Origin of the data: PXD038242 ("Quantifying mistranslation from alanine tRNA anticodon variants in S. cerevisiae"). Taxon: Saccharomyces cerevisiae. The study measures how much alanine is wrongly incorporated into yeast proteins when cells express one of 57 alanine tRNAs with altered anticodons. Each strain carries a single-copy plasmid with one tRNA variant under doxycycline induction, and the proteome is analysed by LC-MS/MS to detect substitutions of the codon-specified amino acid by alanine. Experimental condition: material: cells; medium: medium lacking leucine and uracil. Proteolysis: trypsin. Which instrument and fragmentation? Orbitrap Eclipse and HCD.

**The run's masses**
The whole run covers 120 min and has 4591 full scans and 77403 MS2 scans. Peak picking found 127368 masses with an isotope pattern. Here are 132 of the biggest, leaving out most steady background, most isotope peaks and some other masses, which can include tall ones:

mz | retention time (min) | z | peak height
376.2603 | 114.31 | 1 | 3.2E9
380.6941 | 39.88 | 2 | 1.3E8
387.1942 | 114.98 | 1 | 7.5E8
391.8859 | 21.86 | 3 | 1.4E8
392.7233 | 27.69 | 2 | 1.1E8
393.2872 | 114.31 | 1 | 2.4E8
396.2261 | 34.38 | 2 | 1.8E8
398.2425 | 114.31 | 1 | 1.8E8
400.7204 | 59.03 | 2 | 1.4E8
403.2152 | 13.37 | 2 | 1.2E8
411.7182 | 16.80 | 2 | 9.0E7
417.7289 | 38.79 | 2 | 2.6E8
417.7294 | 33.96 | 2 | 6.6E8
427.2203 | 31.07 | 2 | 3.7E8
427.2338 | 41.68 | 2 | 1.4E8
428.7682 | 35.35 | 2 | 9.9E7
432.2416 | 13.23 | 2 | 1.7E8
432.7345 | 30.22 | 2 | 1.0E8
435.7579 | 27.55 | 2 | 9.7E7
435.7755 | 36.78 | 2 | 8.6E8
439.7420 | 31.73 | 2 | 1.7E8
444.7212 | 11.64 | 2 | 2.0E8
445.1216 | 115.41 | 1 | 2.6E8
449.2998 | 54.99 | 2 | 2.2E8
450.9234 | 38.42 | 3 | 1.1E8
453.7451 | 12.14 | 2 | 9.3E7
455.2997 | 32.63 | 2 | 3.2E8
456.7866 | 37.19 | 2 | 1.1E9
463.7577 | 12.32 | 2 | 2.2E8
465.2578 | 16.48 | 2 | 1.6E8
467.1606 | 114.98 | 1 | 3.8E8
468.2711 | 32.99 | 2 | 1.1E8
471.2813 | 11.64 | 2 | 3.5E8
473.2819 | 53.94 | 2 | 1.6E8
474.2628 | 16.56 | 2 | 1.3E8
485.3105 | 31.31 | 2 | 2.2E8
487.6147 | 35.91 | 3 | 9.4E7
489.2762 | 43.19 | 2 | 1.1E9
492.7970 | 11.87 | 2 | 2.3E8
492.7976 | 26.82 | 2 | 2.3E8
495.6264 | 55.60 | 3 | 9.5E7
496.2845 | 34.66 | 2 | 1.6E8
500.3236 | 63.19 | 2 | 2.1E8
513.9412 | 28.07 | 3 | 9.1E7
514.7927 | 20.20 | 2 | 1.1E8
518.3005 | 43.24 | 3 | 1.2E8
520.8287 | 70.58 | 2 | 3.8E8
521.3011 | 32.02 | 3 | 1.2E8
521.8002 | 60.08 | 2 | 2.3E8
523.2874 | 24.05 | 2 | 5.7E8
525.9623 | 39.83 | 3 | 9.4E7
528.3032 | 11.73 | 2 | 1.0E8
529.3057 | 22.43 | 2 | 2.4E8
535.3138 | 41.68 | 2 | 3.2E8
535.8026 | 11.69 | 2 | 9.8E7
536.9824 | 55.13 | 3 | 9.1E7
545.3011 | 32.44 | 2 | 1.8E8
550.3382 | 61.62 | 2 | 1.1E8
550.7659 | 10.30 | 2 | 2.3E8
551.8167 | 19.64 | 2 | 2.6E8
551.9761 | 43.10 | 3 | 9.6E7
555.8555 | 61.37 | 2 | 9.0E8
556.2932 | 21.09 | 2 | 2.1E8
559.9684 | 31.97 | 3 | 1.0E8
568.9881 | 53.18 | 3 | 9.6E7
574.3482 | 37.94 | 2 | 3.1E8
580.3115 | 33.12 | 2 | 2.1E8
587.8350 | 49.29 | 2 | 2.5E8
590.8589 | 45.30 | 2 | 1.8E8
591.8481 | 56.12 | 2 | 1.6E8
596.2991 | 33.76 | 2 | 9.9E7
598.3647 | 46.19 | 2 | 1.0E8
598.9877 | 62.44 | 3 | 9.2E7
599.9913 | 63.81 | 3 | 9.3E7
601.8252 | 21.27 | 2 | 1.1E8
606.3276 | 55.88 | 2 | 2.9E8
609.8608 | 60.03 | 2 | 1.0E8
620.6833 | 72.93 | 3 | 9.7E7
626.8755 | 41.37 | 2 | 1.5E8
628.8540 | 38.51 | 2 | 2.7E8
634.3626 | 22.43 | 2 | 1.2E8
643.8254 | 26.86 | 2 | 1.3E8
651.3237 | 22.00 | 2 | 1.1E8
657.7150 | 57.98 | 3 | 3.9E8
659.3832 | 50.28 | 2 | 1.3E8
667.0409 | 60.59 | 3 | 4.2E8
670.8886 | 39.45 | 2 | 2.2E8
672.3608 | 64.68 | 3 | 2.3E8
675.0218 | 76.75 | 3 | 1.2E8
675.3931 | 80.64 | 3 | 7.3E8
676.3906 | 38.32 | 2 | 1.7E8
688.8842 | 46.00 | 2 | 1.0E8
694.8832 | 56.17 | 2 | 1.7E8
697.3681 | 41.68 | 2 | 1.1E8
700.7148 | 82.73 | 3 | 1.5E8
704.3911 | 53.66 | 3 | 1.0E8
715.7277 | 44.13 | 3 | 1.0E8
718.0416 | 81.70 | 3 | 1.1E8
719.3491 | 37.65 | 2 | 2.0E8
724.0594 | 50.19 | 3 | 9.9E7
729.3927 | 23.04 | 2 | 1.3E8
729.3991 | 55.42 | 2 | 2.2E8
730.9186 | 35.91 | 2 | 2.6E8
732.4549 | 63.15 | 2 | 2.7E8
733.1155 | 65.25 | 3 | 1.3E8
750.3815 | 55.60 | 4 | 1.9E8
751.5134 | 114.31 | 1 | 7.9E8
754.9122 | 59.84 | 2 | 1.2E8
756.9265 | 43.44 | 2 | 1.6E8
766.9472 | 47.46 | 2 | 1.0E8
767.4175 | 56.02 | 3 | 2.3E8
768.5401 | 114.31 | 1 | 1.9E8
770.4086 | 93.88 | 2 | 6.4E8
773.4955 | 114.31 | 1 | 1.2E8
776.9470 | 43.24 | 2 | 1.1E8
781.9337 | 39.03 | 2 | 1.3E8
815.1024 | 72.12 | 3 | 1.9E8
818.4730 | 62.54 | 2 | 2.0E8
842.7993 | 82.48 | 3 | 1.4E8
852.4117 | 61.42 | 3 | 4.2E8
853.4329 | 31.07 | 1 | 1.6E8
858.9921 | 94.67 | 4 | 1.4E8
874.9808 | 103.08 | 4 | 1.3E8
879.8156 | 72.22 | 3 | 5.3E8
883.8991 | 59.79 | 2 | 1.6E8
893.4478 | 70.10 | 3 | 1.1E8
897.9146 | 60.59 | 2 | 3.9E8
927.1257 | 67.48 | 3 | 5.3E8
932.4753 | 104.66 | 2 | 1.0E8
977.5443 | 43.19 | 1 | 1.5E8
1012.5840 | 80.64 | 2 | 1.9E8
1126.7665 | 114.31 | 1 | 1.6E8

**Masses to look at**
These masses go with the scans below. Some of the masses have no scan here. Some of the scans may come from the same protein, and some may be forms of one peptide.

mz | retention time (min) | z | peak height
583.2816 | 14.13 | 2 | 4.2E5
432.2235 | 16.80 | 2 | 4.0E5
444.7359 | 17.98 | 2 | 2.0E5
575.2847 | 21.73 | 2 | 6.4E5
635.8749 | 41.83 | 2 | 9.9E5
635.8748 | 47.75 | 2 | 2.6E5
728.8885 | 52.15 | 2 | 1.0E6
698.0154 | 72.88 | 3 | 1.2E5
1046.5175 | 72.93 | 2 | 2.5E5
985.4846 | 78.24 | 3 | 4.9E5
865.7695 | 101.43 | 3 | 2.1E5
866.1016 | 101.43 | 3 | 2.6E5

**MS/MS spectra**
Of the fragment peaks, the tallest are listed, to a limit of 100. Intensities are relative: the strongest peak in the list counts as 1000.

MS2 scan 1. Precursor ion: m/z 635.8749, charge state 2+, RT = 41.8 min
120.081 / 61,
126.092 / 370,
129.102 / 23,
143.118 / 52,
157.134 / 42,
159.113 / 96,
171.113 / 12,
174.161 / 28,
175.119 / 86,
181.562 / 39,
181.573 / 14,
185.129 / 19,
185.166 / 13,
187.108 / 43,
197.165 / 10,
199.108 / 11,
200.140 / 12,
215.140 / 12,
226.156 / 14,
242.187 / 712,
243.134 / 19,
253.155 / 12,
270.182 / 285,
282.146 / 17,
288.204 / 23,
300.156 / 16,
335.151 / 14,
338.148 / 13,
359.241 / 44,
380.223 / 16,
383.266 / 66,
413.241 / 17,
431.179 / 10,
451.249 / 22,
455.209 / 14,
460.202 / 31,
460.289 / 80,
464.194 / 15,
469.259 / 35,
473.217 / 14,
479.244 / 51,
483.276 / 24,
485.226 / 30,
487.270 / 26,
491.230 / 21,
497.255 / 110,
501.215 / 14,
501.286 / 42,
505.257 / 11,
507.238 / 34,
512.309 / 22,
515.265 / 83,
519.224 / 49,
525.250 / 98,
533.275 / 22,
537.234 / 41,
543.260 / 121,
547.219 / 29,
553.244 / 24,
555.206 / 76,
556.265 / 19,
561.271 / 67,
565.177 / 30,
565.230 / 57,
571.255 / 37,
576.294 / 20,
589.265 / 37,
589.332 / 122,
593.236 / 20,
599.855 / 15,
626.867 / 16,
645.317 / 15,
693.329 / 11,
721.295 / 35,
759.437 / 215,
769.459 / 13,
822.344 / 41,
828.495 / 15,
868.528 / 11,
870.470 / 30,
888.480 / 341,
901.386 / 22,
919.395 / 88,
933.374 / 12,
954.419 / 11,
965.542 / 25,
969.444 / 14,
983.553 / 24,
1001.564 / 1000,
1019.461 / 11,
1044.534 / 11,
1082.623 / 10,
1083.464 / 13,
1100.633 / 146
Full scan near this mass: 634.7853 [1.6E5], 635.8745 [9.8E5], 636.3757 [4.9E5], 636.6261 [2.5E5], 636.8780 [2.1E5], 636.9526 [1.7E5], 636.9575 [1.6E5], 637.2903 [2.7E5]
Possible sequences:
* K(ac)VLEK(ac)ETALR: probable, 90%
Protein: Ribosomal RNA-processing protein 15 (RRP15, Q06511)
Labelled peaks: 126.092 (immonium K(ac)-NH3); 143.118 (a1); 157.134 (int(AL-CO)); 175.119 (y1); 185.129 (int(AL)); 215.140 (int(LE-CO)); 242.187 (a2); 243.134 (int(LE)); 253.155 (b2-NH3); 270.182 (b2); 282.146 (int(EK(ac)-H2O)); 288.204 (y2); 300.156 (int(EK(ac))); 359.241 (y3); 380.223 (y6^2); 383.266 (b3); 413.241 (int(LEK(ac))); 460.289 (y4); 501.286 (y8^2); 512.309 (b4); 589.332 (y5); 626.867 (precursor-H2O^2); 759.437 (y6); 870.470 (y7-H2O); 888.480 (y7); 965.542 (b8-H2O); 1001.564 (y8); 1082.623 (y9-H2O); 1100.633 (y9)

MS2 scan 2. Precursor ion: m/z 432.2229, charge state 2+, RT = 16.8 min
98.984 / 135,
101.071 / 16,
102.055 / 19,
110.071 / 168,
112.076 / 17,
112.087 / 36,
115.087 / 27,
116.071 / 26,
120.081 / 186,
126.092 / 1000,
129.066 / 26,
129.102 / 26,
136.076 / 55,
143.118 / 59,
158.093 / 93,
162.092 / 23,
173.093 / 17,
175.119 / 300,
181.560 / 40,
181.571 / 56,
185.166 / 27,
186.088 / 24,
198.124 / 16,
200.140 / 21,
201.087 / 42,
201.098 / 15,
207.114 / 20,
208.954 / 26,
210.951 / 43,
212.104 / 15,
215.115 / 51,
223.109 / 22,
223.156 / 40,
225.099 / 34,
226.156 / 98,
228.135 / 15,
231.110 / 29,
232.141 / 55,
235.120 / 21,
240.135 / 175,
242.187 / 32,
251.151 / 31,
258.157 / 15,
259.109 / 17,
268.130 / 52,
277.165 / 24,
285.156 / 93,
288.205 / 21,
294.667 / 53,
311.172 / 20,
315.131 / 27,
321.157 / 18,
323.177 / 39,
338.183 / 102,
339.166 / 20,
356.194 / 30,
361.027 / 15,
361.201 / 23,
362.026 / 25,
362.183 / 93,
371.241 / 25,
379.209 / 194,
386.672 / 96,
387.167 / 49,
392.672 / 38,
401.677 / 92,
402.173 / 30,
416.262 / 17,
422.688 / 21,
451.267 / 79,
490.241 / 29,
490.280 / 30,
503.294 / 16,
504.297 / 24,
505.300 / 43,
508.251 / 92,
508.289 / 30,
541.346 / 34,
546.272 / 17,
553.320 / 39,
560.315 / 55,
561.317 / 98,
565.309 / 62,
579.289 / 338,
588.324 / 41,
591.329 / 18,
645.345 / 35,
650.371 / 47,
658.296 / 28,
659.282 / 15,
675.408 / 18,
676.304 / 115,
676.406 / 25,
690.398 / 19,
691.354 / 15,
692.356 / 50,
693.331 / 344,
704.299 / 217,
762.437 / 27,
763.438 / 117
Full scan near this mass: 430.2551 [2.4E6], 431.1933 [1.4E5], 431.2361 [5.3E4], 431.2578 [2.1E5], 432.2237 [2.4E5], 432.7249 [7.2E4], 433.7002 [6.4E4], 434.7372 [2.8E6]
Possible sequences:
* K(ac)NAEFGR: probable, 95%
Protein: Ribosomal RNA-processing protein 15 (RRP15, Q06511)
Labelled peaks: 102.055 (immonium E); 112.087 (immonium R-NH3); 120.081 (immonium F); 126.092 (immonium K(ac)-NH3); 143.118 (a1); 158.093 (y1-NH3); 175.119 (y1); 215.115 (y2-NH3); 232.141 (y2); 268.130 (b2-NH3); 285.156 (b2); 315.131 (int(NAE)); 338.183 (b3-H2O); 339.166 (b3-NH3); 356.194 (b3); 361.201 (y3-H2O); 362.183 (y3-NH3); 379.209 (y3); 490.241 (y4-H2O); 508.251 (y4); 579.289 (y5); 676.304 (y6-NH3); 693.331 (y6)

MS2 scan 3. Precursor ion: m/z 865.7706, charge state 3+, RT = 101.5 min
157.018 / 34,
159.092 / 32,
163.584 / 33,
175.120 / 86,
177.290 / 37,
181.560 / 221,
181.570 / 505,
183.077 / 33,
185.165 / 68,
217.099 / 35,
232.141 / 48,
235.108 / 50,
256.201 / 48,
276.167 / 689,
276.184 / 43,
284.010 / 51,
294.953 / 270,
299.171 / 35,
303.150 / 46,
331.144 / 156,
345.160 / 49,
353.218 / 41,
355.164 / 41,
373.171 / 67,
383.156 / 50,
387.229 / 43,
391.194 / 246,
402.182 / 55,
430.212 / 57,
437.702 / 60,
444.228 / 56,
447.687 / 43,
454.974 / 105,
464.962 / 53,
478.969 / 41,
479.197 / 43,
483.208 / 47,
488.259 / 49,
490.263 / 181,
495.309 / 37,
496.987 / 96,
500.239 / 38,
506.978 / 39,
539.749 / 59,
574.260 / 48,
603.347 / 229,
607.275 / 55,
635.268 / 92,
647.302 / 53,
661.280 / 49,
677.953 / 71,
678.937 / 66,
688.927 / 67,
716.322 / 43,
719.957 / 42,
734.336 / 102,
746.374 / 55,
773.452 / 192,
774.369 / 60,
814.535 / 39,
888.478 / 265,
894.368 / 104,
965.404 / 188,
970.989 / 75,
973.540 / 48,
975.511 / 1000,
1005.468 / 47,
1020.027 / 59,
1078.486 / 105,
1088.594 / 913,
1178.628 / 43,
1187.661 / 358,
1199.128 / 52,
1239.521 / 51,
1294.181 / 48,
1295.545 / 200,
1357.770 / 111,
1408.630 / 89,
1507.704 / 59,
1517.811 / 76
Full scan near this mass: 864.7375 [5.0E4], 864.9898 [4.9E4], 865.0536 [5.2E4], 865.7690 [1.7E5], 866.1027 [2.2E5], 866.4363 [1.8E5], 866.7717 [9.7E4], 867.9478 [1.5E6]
Possible sequences:
* FSEGDVVC(cam)ALC(cam)GLVLSDK(ac)LVDTR: secure, 99%
Protein: Transcription initiation factor IIB (SUA7, P29055)
Labelled peaks: 175.120 (y1); 217.099 (b2-H2O); 235.108 (b2); 276.167 (y2); 331.144 (int(VC(cam)A)); 345.160 (int(C(cam)AL)); 355.164 (int(SDK(ac)-H2O)); 373.171 (int(SDK(ac))); 387.229 (y6^2); 391.194 (y3); 402.182 (int(ALC(cam)G)); 430.212 (int(VVC(cam)A)); 444.228 (int(VC(cam)AL)); 488.259 (y8^2); 490.263 (y4); 603.347 (y5); 607.275 (a6); 635.268 (b6); 716.322 (b7-H2O); 734.336 (b7); 773.452 (y6); 888.478 (y7); 894.368 (b8); 965.404 (b9); 975.511 (y8); 1078.486 (b10); 1088.594 (y9); 1187.661 (y10); 1295.545 (b12); 1357.770 (y12); 1408.630 (b13); 1507.704 (b14); 1517.811 (y13)

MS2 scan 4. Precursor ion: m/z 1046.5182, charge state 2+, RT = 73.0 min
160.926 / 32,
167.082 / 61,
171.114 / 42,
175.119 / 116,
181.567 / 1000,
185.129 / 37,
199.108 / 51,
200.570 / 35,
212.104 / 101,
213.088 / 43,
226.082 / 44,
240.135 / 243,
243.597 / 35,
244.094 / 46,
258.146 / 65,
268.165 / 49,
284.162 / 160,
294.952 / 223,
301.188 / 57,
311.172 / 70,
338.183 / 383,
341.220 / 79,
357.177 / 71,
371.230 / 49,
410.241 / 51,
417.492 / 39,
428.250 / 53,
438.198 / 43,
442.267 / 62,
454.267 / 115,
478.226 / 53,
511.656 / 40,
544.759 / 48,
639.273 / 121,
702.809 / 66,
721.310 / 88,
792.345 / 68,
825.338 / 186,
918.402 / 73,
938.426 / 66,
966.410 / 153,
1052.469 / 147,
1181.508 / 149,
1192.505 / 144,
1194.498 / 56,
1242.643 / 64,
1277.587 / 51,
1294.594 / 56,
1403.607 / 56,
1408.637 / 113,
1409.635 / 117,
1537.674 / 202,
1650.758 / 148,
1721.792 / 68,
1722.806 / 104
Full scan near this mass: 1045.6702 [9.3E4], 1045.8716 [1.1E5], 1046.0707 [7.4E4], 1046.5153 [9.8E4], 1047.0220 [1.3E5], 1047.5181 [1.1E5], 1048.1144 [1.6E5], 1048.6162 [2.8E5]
Possible sequences:
* GTVIALENLENIGEGEDYR: secure, 99%
Protein: Splicing factor MUD2 (MUD2, P36084)
Labelled peaks: 175.119 (y1); 226.082 (int(GEG-H2O)); 240.135 (b3-H2O); 244.094 (int(GEG)); 258.146 (b3); 338.183 (y2); 357.177 (int(LEN)); 371.230 (b4); 442.267 (b5); 639.273 (y5); 825.338 (y7); 938.426 (y8); 1052.469 (y9); 1181.508 (y10); 1294.594 (y11); 1408.637 (y12); 1409.635 (y12+i); 1537.674 (y13); 1650.758 (y14); 1721.792 (y15); 1722.806 (y15+i)

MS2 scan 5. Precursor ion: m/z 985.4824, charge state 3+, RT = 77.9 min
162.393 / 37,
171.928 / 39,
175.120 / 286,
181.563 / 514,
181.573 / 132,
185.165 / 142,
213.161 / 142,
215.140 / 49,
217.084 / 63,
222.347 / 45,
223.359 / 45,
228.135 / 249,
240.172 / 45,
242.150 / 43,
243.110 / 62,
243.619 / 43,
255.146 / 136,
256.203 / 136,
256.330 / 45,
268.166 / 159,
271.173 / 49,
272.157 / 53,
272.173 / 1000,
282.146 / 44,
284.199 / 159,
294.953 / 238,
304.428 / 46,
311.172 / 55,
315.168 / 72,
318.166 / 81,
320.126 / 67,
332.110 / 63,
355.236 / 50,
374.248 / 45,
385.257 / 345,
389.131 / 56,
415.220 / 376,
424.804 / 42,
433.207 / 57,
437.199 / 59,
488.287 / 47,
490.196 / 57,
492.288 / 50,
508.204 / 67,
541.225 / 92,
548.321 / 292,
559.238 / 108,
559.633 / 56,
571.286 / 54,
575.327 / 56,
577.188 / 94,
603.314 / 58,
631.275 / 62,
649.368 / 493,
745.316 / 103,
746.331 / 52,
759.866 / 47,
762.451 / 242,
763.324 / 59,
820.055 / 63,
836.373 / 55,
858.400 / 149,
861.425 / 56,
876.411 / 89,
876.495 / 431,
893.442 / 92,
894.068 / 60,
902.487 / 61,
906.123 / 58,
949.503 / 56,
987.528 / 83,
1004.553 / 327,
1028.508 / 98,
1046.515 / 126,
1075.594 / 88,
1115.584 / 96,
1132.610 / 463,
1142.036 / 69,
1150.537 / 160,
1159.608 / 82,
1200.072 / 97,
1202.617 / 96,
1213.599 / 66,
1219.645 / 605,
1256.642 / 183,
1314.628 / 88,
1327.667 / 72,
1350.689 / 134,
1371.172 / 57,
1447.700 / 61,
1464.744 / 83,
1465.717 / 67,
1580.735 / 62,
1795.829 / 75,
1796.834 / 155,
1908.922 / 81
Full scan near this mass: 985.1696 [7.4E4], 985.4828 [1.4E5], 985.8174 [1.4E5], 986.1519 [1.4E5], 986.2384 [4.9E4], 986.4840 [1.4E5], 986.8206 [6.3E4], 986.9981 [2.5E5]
Possible sequences:
* GK(ac)SEDGFLK(ac)IDTDNMSGAQNLTYIPR: probable, 90%
Protein: Transcription initiation factor IIB (SUA7, P29055)
Labelled peaks: 175.120 (y1); 215.140 (int(LT)); 217.084 (int(SE)); 228.135 (b2); 243.110 (int(QN)); 255.146 (y2-NH3); 256.203 (int(LK(ac)-CO)); 272.173 (y2); 284.199 (int(LK(ac))); 315.168 (b3); 320.126 (int(DGF)); 332.110 (int(SED)); 385.257 (y3); 389.131 (int(SEDG)); 433.207 (int(DGFL)); 488.287 (int(GFLK(ac))); 541.225 (b5-H2O); 548.321 (y4); 559.238 (b5); 649.368 (y5); 745.316 (b7-H2O); 762.451 (y6); 763.324 (b7); 858.400 (b8-H2O); 876.411 (b8); 876.495 (y7); 987.528 (y8-NH3); 1004.553 (y8); 1028.508 (b9-H2O); 1046.515 (b9); 1075.594 (y9); 1115.584 (y10-NH3); 1132.610 (y10); 1159.608 (b10); 1202.617 (y11-NH3); 1219.645 (y11); 1350.689 (y12); 1447.700 (y13-NH3); 1464.744 (y13); 1795.829 (y16); 1796.834 (y16+i); 1908.922 (y17)

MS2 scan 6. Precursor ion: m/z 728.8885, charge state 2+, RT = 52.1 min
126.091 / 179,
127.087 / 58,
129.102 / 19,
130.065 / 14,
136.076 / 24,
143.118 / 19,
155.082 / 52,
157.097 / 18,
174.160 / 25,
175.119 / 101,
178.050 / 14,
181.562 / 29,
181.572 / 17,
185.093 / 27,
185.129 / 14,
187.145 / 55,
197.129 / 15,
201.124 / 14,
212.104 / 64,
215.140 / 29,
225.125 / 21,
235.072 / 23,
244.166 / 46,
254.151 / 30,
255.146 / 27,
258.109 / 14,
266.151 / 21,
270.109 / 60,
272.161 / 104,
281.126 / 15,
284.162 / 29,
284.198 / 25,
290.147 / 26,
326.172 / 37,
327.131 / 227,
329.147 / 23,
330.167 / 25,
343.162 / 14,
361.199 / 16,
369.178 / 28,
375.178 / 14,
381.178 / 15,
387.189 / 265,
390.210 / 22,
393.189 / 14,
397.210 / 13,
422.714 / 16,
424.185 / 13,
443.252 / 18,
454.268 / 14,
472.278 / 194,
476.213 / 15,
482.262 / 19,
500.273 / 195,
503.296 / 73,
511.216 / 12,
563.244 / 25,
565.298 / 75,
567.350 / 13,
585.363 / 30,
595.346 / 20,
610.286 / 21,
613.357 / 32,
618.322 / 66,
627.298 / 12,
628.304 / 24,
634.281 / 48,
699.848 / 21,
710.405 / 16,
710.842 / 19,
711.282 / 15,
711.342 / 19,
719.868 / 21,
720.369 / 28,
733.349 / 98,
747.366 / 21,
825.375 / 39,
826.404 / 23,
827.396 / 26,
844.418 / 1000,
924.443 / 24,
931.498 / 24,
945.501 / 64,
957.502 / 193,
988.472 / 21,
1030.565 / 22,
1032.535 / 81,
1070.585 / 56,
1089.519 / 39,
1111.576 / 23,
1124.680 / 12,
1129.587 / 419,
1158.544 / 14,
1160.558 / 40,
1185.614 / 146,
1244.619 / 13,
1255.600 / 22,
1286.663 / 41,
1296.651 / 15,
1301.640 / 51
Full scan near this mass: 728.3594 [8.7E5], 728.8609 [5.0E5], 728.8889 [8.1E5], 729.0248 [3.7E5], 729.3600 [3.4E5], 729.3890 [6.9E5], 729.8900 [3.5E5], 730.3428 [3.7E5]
Possible sequences:
* K(ac)TDIIPIASGEDR: secure, 99%
Protein: Ribosomal RNA-processing protein 15 (RRP15, Q06511)
Labelled peaks: 126.091 (immonium K(ac)-NH3); 143.118 (a1); 175.119 (y1); 185.129 (int(IA)); 244.166 (a2); 254.151 (b2-H2O); 272.161 (b2); 290.147 (y2); 330.167 (int(TDI)); 369.178 (b3-H2O); 387.189 (b3); 422.714 (y8^2); 443.252 (int(TDII)); 472.278 (a4); 476.213 (y4); 482.262 (b4-H2O); 500.273 (b4); 563.244 (y5); 585.363 (a5); 595.346 (b5-H2O); 613.357 (b5); 634.281 (y6); 710.405 (b6); 720.369 (precursor-NH3^2); 747.366 (y7); 826.404 (y8-H2O); 827.396 (y8-NH3); 844.418 (y8); 957.502 (y9); 1070.585 (y10); 1185.614 (y11); 1286.663 (y12)

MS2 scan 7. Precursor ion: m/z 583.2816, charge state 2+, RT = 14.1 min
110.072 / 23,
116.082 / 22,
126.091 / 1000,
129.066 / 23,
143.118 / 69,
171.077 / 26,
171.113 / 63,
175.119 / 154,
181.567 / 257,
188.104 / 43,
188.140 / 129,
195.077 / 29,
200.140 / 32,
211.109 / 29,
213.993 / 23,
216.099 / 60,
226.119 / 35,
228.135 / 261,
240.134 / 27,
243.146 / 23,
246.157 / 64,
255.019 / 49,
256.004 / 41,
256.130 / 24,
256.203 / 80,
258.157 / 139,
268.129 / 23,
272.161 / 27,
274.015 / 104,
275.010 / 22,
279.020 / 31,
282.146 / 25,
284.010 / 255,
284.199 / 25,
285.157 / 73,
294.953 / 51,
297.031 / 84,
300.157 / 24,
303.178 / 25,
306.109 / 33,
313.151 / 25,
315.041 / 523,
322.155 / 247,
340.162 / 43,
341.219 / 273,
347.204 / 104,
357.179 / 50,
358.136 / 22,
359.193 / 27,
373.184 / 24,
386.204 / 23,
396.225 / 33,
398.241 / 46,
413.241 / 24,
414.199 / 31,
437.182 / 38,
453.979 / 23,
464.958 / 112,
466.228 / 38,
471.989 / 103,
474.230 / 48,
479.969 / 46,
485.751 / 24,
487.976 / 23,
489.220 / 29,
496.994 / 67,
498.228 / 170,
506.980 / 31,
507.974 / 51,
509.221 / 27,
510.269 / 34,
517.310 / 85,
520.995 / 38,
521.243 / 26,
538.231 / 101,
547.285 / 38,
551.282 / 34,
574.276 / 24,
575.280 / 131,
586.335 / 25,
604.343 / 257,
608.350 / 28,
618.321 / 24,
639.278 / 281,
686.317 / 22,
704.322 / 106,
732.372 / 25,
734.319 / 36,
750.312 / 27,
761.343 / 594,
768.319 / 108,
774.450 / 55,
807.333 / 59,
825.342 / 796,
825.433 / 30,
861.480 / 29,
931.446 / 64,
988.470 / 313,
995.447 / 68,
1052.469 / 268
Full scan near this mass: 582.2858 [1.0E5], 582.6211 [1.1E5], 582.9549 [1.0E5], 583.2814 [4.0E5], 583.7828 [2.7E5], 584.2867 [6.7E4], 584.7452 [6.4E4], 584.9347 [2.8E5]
Possible sequences:
* IGK(ac)GETTDM(ox)R: secure, 99%
Protein: Transcription initiation factor IIB (SUA7, P29055)
Labelled peaks: 126.091 (immonium K(ac)-NH3); 143.118 (a2); 171.113 (b2); 175.119 (y1); 258.157 (y2-CH4SO); 285.157 (int(GK(ac)G)); 322.155 (y2); 341.219 (b3); 357.179 (int(K(ac)GE)); 373.184 (y3-CH4SO); 398.241 (b4); 414.199 (int(GK(ac)GE)); 437.182 (y3); 466.228 (y8-CH4SO^2); 474.230 (y4-CH4SO); 489.220 (y8-H2O^2); 498.228 (y8^2); 538.231 (y4); 551.282 (precursor-CH4SO^2); 574.276 (precursor-H2O^2); 575.280 (y5-CH4SO); 639.278 (y5); 704.322 (y6-CH4SO); 750.312 (y6-H2O); 761.343 (y7-CH4SO); 768.319 (y6); 807.333 (y7-H2O); 825.342 (y7); 931.446 (y8-CH4SO); 988.470 (y9-CH4SO); 995.447 (y8); 1052.469 (y9)

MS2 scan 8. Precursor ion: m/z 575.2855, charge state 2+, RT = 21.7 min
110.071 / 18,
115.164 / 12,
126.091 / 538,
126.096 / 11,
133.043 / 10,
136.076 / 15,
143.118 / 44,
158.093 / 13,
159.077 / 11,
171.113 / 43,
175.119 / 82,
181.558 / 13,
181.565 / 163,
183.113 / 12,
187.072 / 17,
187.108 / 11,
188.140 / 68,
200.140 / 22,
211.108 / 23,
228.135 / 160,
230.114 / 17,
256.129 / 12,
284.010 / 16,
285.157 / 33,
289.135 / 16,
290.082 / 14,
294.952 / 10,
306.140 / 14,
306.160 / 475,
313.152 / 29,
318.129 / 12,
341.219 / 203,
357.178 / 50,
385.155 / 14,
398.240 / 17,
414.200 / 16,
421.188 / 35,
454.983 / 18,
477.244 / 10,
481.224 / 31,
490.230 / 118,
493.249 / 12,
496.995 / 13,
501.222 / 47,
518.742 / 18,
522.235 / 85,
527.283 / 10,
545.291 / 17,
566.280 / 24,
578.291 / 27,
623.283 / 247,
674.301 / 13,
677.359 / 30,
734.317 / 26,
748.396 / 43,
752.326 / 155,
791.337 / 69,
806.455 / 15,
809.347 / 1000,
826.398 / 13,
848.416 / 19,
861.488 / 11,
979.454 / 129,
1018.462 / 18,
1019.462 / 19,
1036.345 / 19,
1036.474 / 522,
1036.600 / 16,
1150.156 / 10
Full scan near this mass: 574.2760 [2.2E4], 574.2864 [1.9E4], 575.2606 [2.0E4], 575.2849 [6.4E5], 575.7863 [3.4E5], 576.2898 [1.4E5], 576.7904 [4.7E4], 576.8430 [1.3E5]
Relative to scan 7, the neutral mass is about 15.99 Da lighter. Shared peaks include scan 7's b2, b3, b4 and y1. Shifted by that mass: that scan's y2 to 306.160, y3 to 421.188, y4 to 522.235, y5 to 623.283, y6 to 752.326.
Possible sequences:
* IGK(ac)GETTDMR: secure, 99%
Protein: Transcription initiation factor IIB (SUA7, P29055)
Labelled peaks: 126.091 (immonium K(ac)-NH3); 143.118 (a2); 158.093 (y1-NH3); 159.077 (int(GE-CO)); 171.113 (b2); 175.119 (y1); 187.072 (int(GE)); 200.140 (int(GK(ac)-CO)); 228.135 (int(GK(ac))); 285.157 (int(GK(ac)G)); 289.135 (y2-NH3); 306.160 (y2); 318.129 (int(TTD)); 341.219 (b3); 357.178 (int(K(ac)GE)); 398.240 (b4); 414.200 (int(GK(ac)GE)); 421.188 (y3); 481.224 (y8-H2O^2); 490.230 (y8^2); 518.742 (y9^2); 522.235 (y4); 527.283 (b5); 566.280 (precursor-H2O^2); 623.283 (y5); 734.317 (y6-H2O); 752.326 (y6); 791.337 (y7-H2O); 809.347 (y7); 826.398 (b8-H2O); 979.454 (y8); 1018.462 (y9-H2O); 1019.462 (y9-H2O+i); 1036.474 (y9)

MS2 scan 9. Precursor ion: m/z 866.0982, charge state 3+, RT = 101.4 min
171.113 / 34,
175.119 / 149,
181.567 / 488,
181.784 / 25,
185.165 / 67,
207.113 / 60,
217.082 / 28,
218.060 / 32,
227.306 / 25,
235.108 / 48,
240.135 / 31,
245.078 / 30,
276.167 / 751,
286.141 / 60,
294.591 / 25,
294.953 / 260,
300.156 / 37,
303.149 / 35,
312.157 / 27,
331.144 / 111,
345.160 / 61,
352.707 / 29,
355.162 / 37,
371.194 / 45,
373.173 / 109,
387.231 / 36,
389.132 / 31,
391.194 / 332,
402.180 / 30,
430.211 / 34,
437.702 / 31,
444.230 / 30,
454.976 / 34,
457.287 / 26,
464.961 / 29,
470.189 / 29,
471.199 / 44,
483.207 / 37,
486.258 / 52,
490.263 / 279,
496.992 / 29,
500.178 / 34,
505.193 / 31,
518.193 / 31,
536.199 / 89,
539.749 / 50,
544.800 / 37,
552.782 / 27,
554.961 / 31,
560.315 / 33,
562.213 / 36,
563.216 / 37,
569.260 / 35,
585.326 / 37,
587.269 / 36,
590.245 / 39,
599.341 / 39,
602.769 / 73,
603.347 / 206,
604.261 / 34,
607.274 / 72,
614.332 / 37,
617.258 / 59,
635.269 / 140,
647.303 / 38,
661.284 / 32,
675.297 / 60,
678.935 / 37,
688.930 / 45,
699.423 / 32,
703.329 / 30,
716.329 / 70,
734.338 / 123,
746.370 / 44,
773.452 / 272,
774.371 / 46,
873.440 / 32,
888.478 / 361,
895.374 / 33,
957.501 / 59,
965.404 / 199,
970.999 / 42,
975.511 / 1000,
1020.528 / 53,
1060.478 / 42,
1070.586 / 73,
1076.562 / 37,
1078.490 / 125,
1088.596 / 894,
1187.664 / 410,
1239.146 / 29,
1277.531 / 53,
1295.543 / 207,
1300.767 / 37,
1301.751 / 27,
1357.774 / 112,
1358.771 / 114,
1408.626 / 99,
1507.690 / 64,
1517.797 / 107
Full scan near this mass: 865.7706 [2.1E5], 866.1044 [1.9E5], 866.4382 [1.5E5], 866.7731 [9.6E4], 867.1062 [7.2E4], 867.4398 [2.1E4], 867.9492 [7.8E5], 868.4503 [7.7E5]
Possible sequences:
* FSEGDVVC(cam)ALC(cam)GLVLSDK(ac)LVDTR selected as M+1: probable, 90%
Protein: Transcription initiation factor IIB (SUA7, P29055)
Labelled peaks: 171.113 (int(GL)); 175.119 (y1); 207.113 (a2); 217.082 (int(SE)); 218.060 (int(C(cam)G)); 235.108 (b2); 276.167 (y2); 286.141 (int(DK(ac))); 331.144 (int(VC(cam)A)); 345.160 (int(C(cam)AL)); 355.162 (int(SDK(ac)-H2O)); 371.194 (int(GDVV)); 373.173 (int(SDK(ac))); 387.231 (y6^2); 389.132 (int(SEGD)); 391.194 (y3); 402.180 (int(ALC(cam)G)); 430.211 (int(VVC(cam)A)); 444.230 (int(VC(cam)AL)); 486.258 (int(LSDK(ac))); 490.263 (y4); 505.193 (int(C(cam)ALC(cam))); 518.193 (b5-H2O); 536.199 (b5); 544.800 (y9^2); 603.347 (y5); 607.274 (a6); 617.258 (b6-H2O); 635.269 (b6); 716.329 (b7-H2O); 734.338 (b7); 773.452 (y6); 888.478 (y7); 957.501 (y8-H2O); 965.404 (b9); 975.511 (y8); 1060.478 (b10-H2O); 1070.586 (y9-H2O); 1078.490 (b10); 1088.596 (y9); 1187.664 (y10); 1277.531 (b12-H2O); 1295.543 (b12); 1357.774 (y12); 1358.771 (y12+i); 1408.626 (b13); 1507.690 (b14); 1517.797 (y13)

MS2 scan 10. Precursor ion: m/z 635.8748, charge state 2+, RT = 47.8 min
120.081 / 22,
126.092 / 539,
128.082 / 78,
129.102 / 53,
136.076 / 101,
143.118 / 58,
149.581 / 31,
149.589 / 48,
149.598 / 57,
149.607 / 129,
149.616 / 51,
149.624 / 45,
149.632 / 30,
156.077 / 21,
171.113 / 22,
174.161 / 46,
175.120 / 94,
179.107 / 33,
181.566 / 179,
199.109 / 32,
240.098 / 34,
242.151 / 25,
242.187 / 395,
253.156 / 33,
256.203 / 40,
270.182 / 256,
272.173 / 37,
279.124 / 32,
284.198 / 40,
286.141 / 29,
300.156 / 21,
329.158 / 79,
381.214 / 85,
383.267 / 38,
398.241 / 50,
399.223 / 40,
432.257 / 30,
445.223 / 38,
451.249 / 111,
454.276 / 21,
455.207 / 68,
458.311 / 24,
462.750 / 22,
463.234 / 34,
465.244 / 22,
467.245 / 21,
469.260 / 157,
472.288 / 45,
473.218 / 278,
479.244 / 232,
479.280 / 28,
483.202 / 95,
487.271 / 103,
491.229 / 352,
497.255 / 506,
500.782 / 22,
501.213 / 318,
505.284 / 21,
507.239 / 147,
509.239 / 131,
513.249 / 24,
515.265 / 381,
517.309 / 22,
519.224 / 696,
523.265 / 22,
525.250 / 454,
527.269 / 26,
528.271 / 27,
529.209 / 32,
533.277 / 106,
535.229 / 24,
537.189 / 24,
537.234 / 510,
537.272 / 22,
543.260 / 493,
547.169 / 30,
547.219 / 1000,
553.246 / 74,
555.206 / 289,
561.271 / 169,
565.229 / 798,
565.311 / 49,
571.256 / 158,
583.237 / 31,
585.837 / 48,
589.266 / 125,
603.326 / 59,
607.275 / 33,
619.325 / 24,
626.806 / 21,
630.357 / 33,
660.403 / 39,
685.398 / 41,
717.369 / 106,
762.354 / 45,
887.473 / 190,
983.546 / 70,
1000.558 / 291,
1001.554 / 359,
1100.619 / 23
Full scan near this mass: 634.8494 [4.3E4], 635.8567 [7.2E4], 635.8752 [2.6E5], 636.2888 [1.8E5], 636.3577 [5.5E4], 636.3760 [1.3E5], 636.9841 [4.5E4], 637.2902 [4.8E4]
Possible sequences: unknown

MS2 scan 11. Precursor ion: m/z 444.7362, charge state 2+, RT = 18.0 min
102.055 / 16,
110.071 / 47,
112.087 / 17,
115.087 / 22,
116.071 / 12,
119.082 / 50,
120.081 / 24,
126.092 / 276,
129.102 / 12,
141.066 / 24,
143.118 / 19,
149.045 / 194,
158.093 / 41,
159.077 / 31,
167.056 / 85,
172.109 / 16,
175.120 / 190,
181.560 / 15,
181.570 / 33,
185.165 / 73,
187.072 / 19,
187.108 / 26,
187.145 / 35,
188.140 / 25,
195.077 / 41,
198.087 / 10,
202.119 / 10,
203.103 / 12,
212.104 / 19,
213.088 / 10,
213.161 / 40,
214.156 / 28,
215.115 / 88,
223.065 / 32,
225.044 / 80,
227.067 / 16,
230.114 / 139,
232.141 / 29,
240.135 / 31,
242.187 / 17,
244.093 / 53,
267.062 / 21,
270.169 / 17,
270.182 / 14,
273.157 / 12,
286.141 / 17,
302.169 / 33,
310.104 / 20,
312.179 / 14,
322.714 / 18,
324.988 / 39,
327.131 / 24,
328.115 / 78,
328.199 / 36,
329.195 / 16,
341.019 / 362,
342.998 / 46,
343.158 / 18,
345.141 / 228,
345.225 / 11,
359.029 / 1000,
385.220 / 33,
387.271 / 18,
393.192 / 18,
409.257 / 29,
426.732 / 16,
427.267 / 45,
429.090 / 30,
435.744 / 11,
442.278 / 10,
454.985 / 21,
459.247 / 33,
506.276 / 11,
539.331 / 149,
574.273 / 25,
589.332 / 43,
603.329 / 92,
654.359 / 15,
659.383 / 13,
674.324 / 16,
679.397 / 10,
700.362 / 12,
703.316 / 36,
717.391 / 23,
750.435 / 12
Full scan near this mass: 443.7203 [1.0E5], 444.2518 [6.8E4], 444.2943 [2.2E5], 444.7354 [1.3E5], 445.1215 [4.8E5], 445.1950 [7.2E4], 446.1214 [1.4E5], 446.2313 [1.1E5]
Possible sequences:
* K(ac)DPIM(ox)AR: probable, 90%
Protein: Ribosomal RNA-processing protein 15 (RRP15, Q06511)
Labelled peaks: 112.087 (immonium R-NH3); 126.092 (immonium K(ac)-NH3); 143.118 (a1); 158.093 (y1-NH3); 175.120 (y1); 270.169 (y5-CH4SO^2); 286.141 (b2); 302.169 (y5^2); 329.195 (y3-CH4SO); 393.192 (y3); 442.278 (y4-CH4SO); 506.276 (y4); 539.331 (y5-CH4SO); 603.329 (y5); 654.359 (y6-CH4SO)

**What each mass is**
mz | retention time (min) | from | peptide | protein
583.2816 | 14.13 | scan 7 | IGK(ac)GETTDM(ox)R | SUA7
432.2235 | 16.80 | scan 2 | K(ac)NAEFGR | RRP15
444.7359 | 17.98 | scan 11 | K(ac)DPIM(ox)AR | RRP15
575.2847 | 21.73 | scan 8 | IGK(ac)GETTDMR | SUA7
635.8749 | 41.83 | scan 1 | K(ac)VLEK(ac)ETALR | RRP15
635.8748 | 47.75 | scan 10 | unknown | -
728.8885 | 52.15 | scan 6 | K(ac)TDIIPIASGEDR | RRP15
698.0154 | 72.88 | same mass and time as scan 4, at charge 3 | GTVIALENLENIGEGEDYR | MUD2
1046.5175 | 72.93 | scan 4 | GTVIALENLENIGEGEDYR | MUD2
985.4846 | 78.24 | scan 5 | GK(ac)SEDGFLK(ac)IDTDNMSGAQNLTYIPR | SUA7
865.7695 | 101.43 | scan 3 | FSEGDVVC(cam)ALC(cam)GLVLSDK(ac)LVDTR | SUA7
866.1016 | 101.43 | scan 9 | FSEGDVVC(cam)ALC(cam)GLVLSDK(ac)LVDTR selected as M+1 | SUA7

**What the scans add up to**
- Scans 1, 2, 6 and 11: 4 peptides of Ribosomal RNA-processing protein 15 (RRP15, Q06511). These scans cover residues 17-23, 120-126, 160-172 and 178-187 of its 250 residues.
- Scans 3, 5, 7, 8 and 9: 3 peptides of Transcription initiation factor IIB (SUA7, P29055). These scans cover residues 38-60, 96-105 and 216-241 of its 345 residues.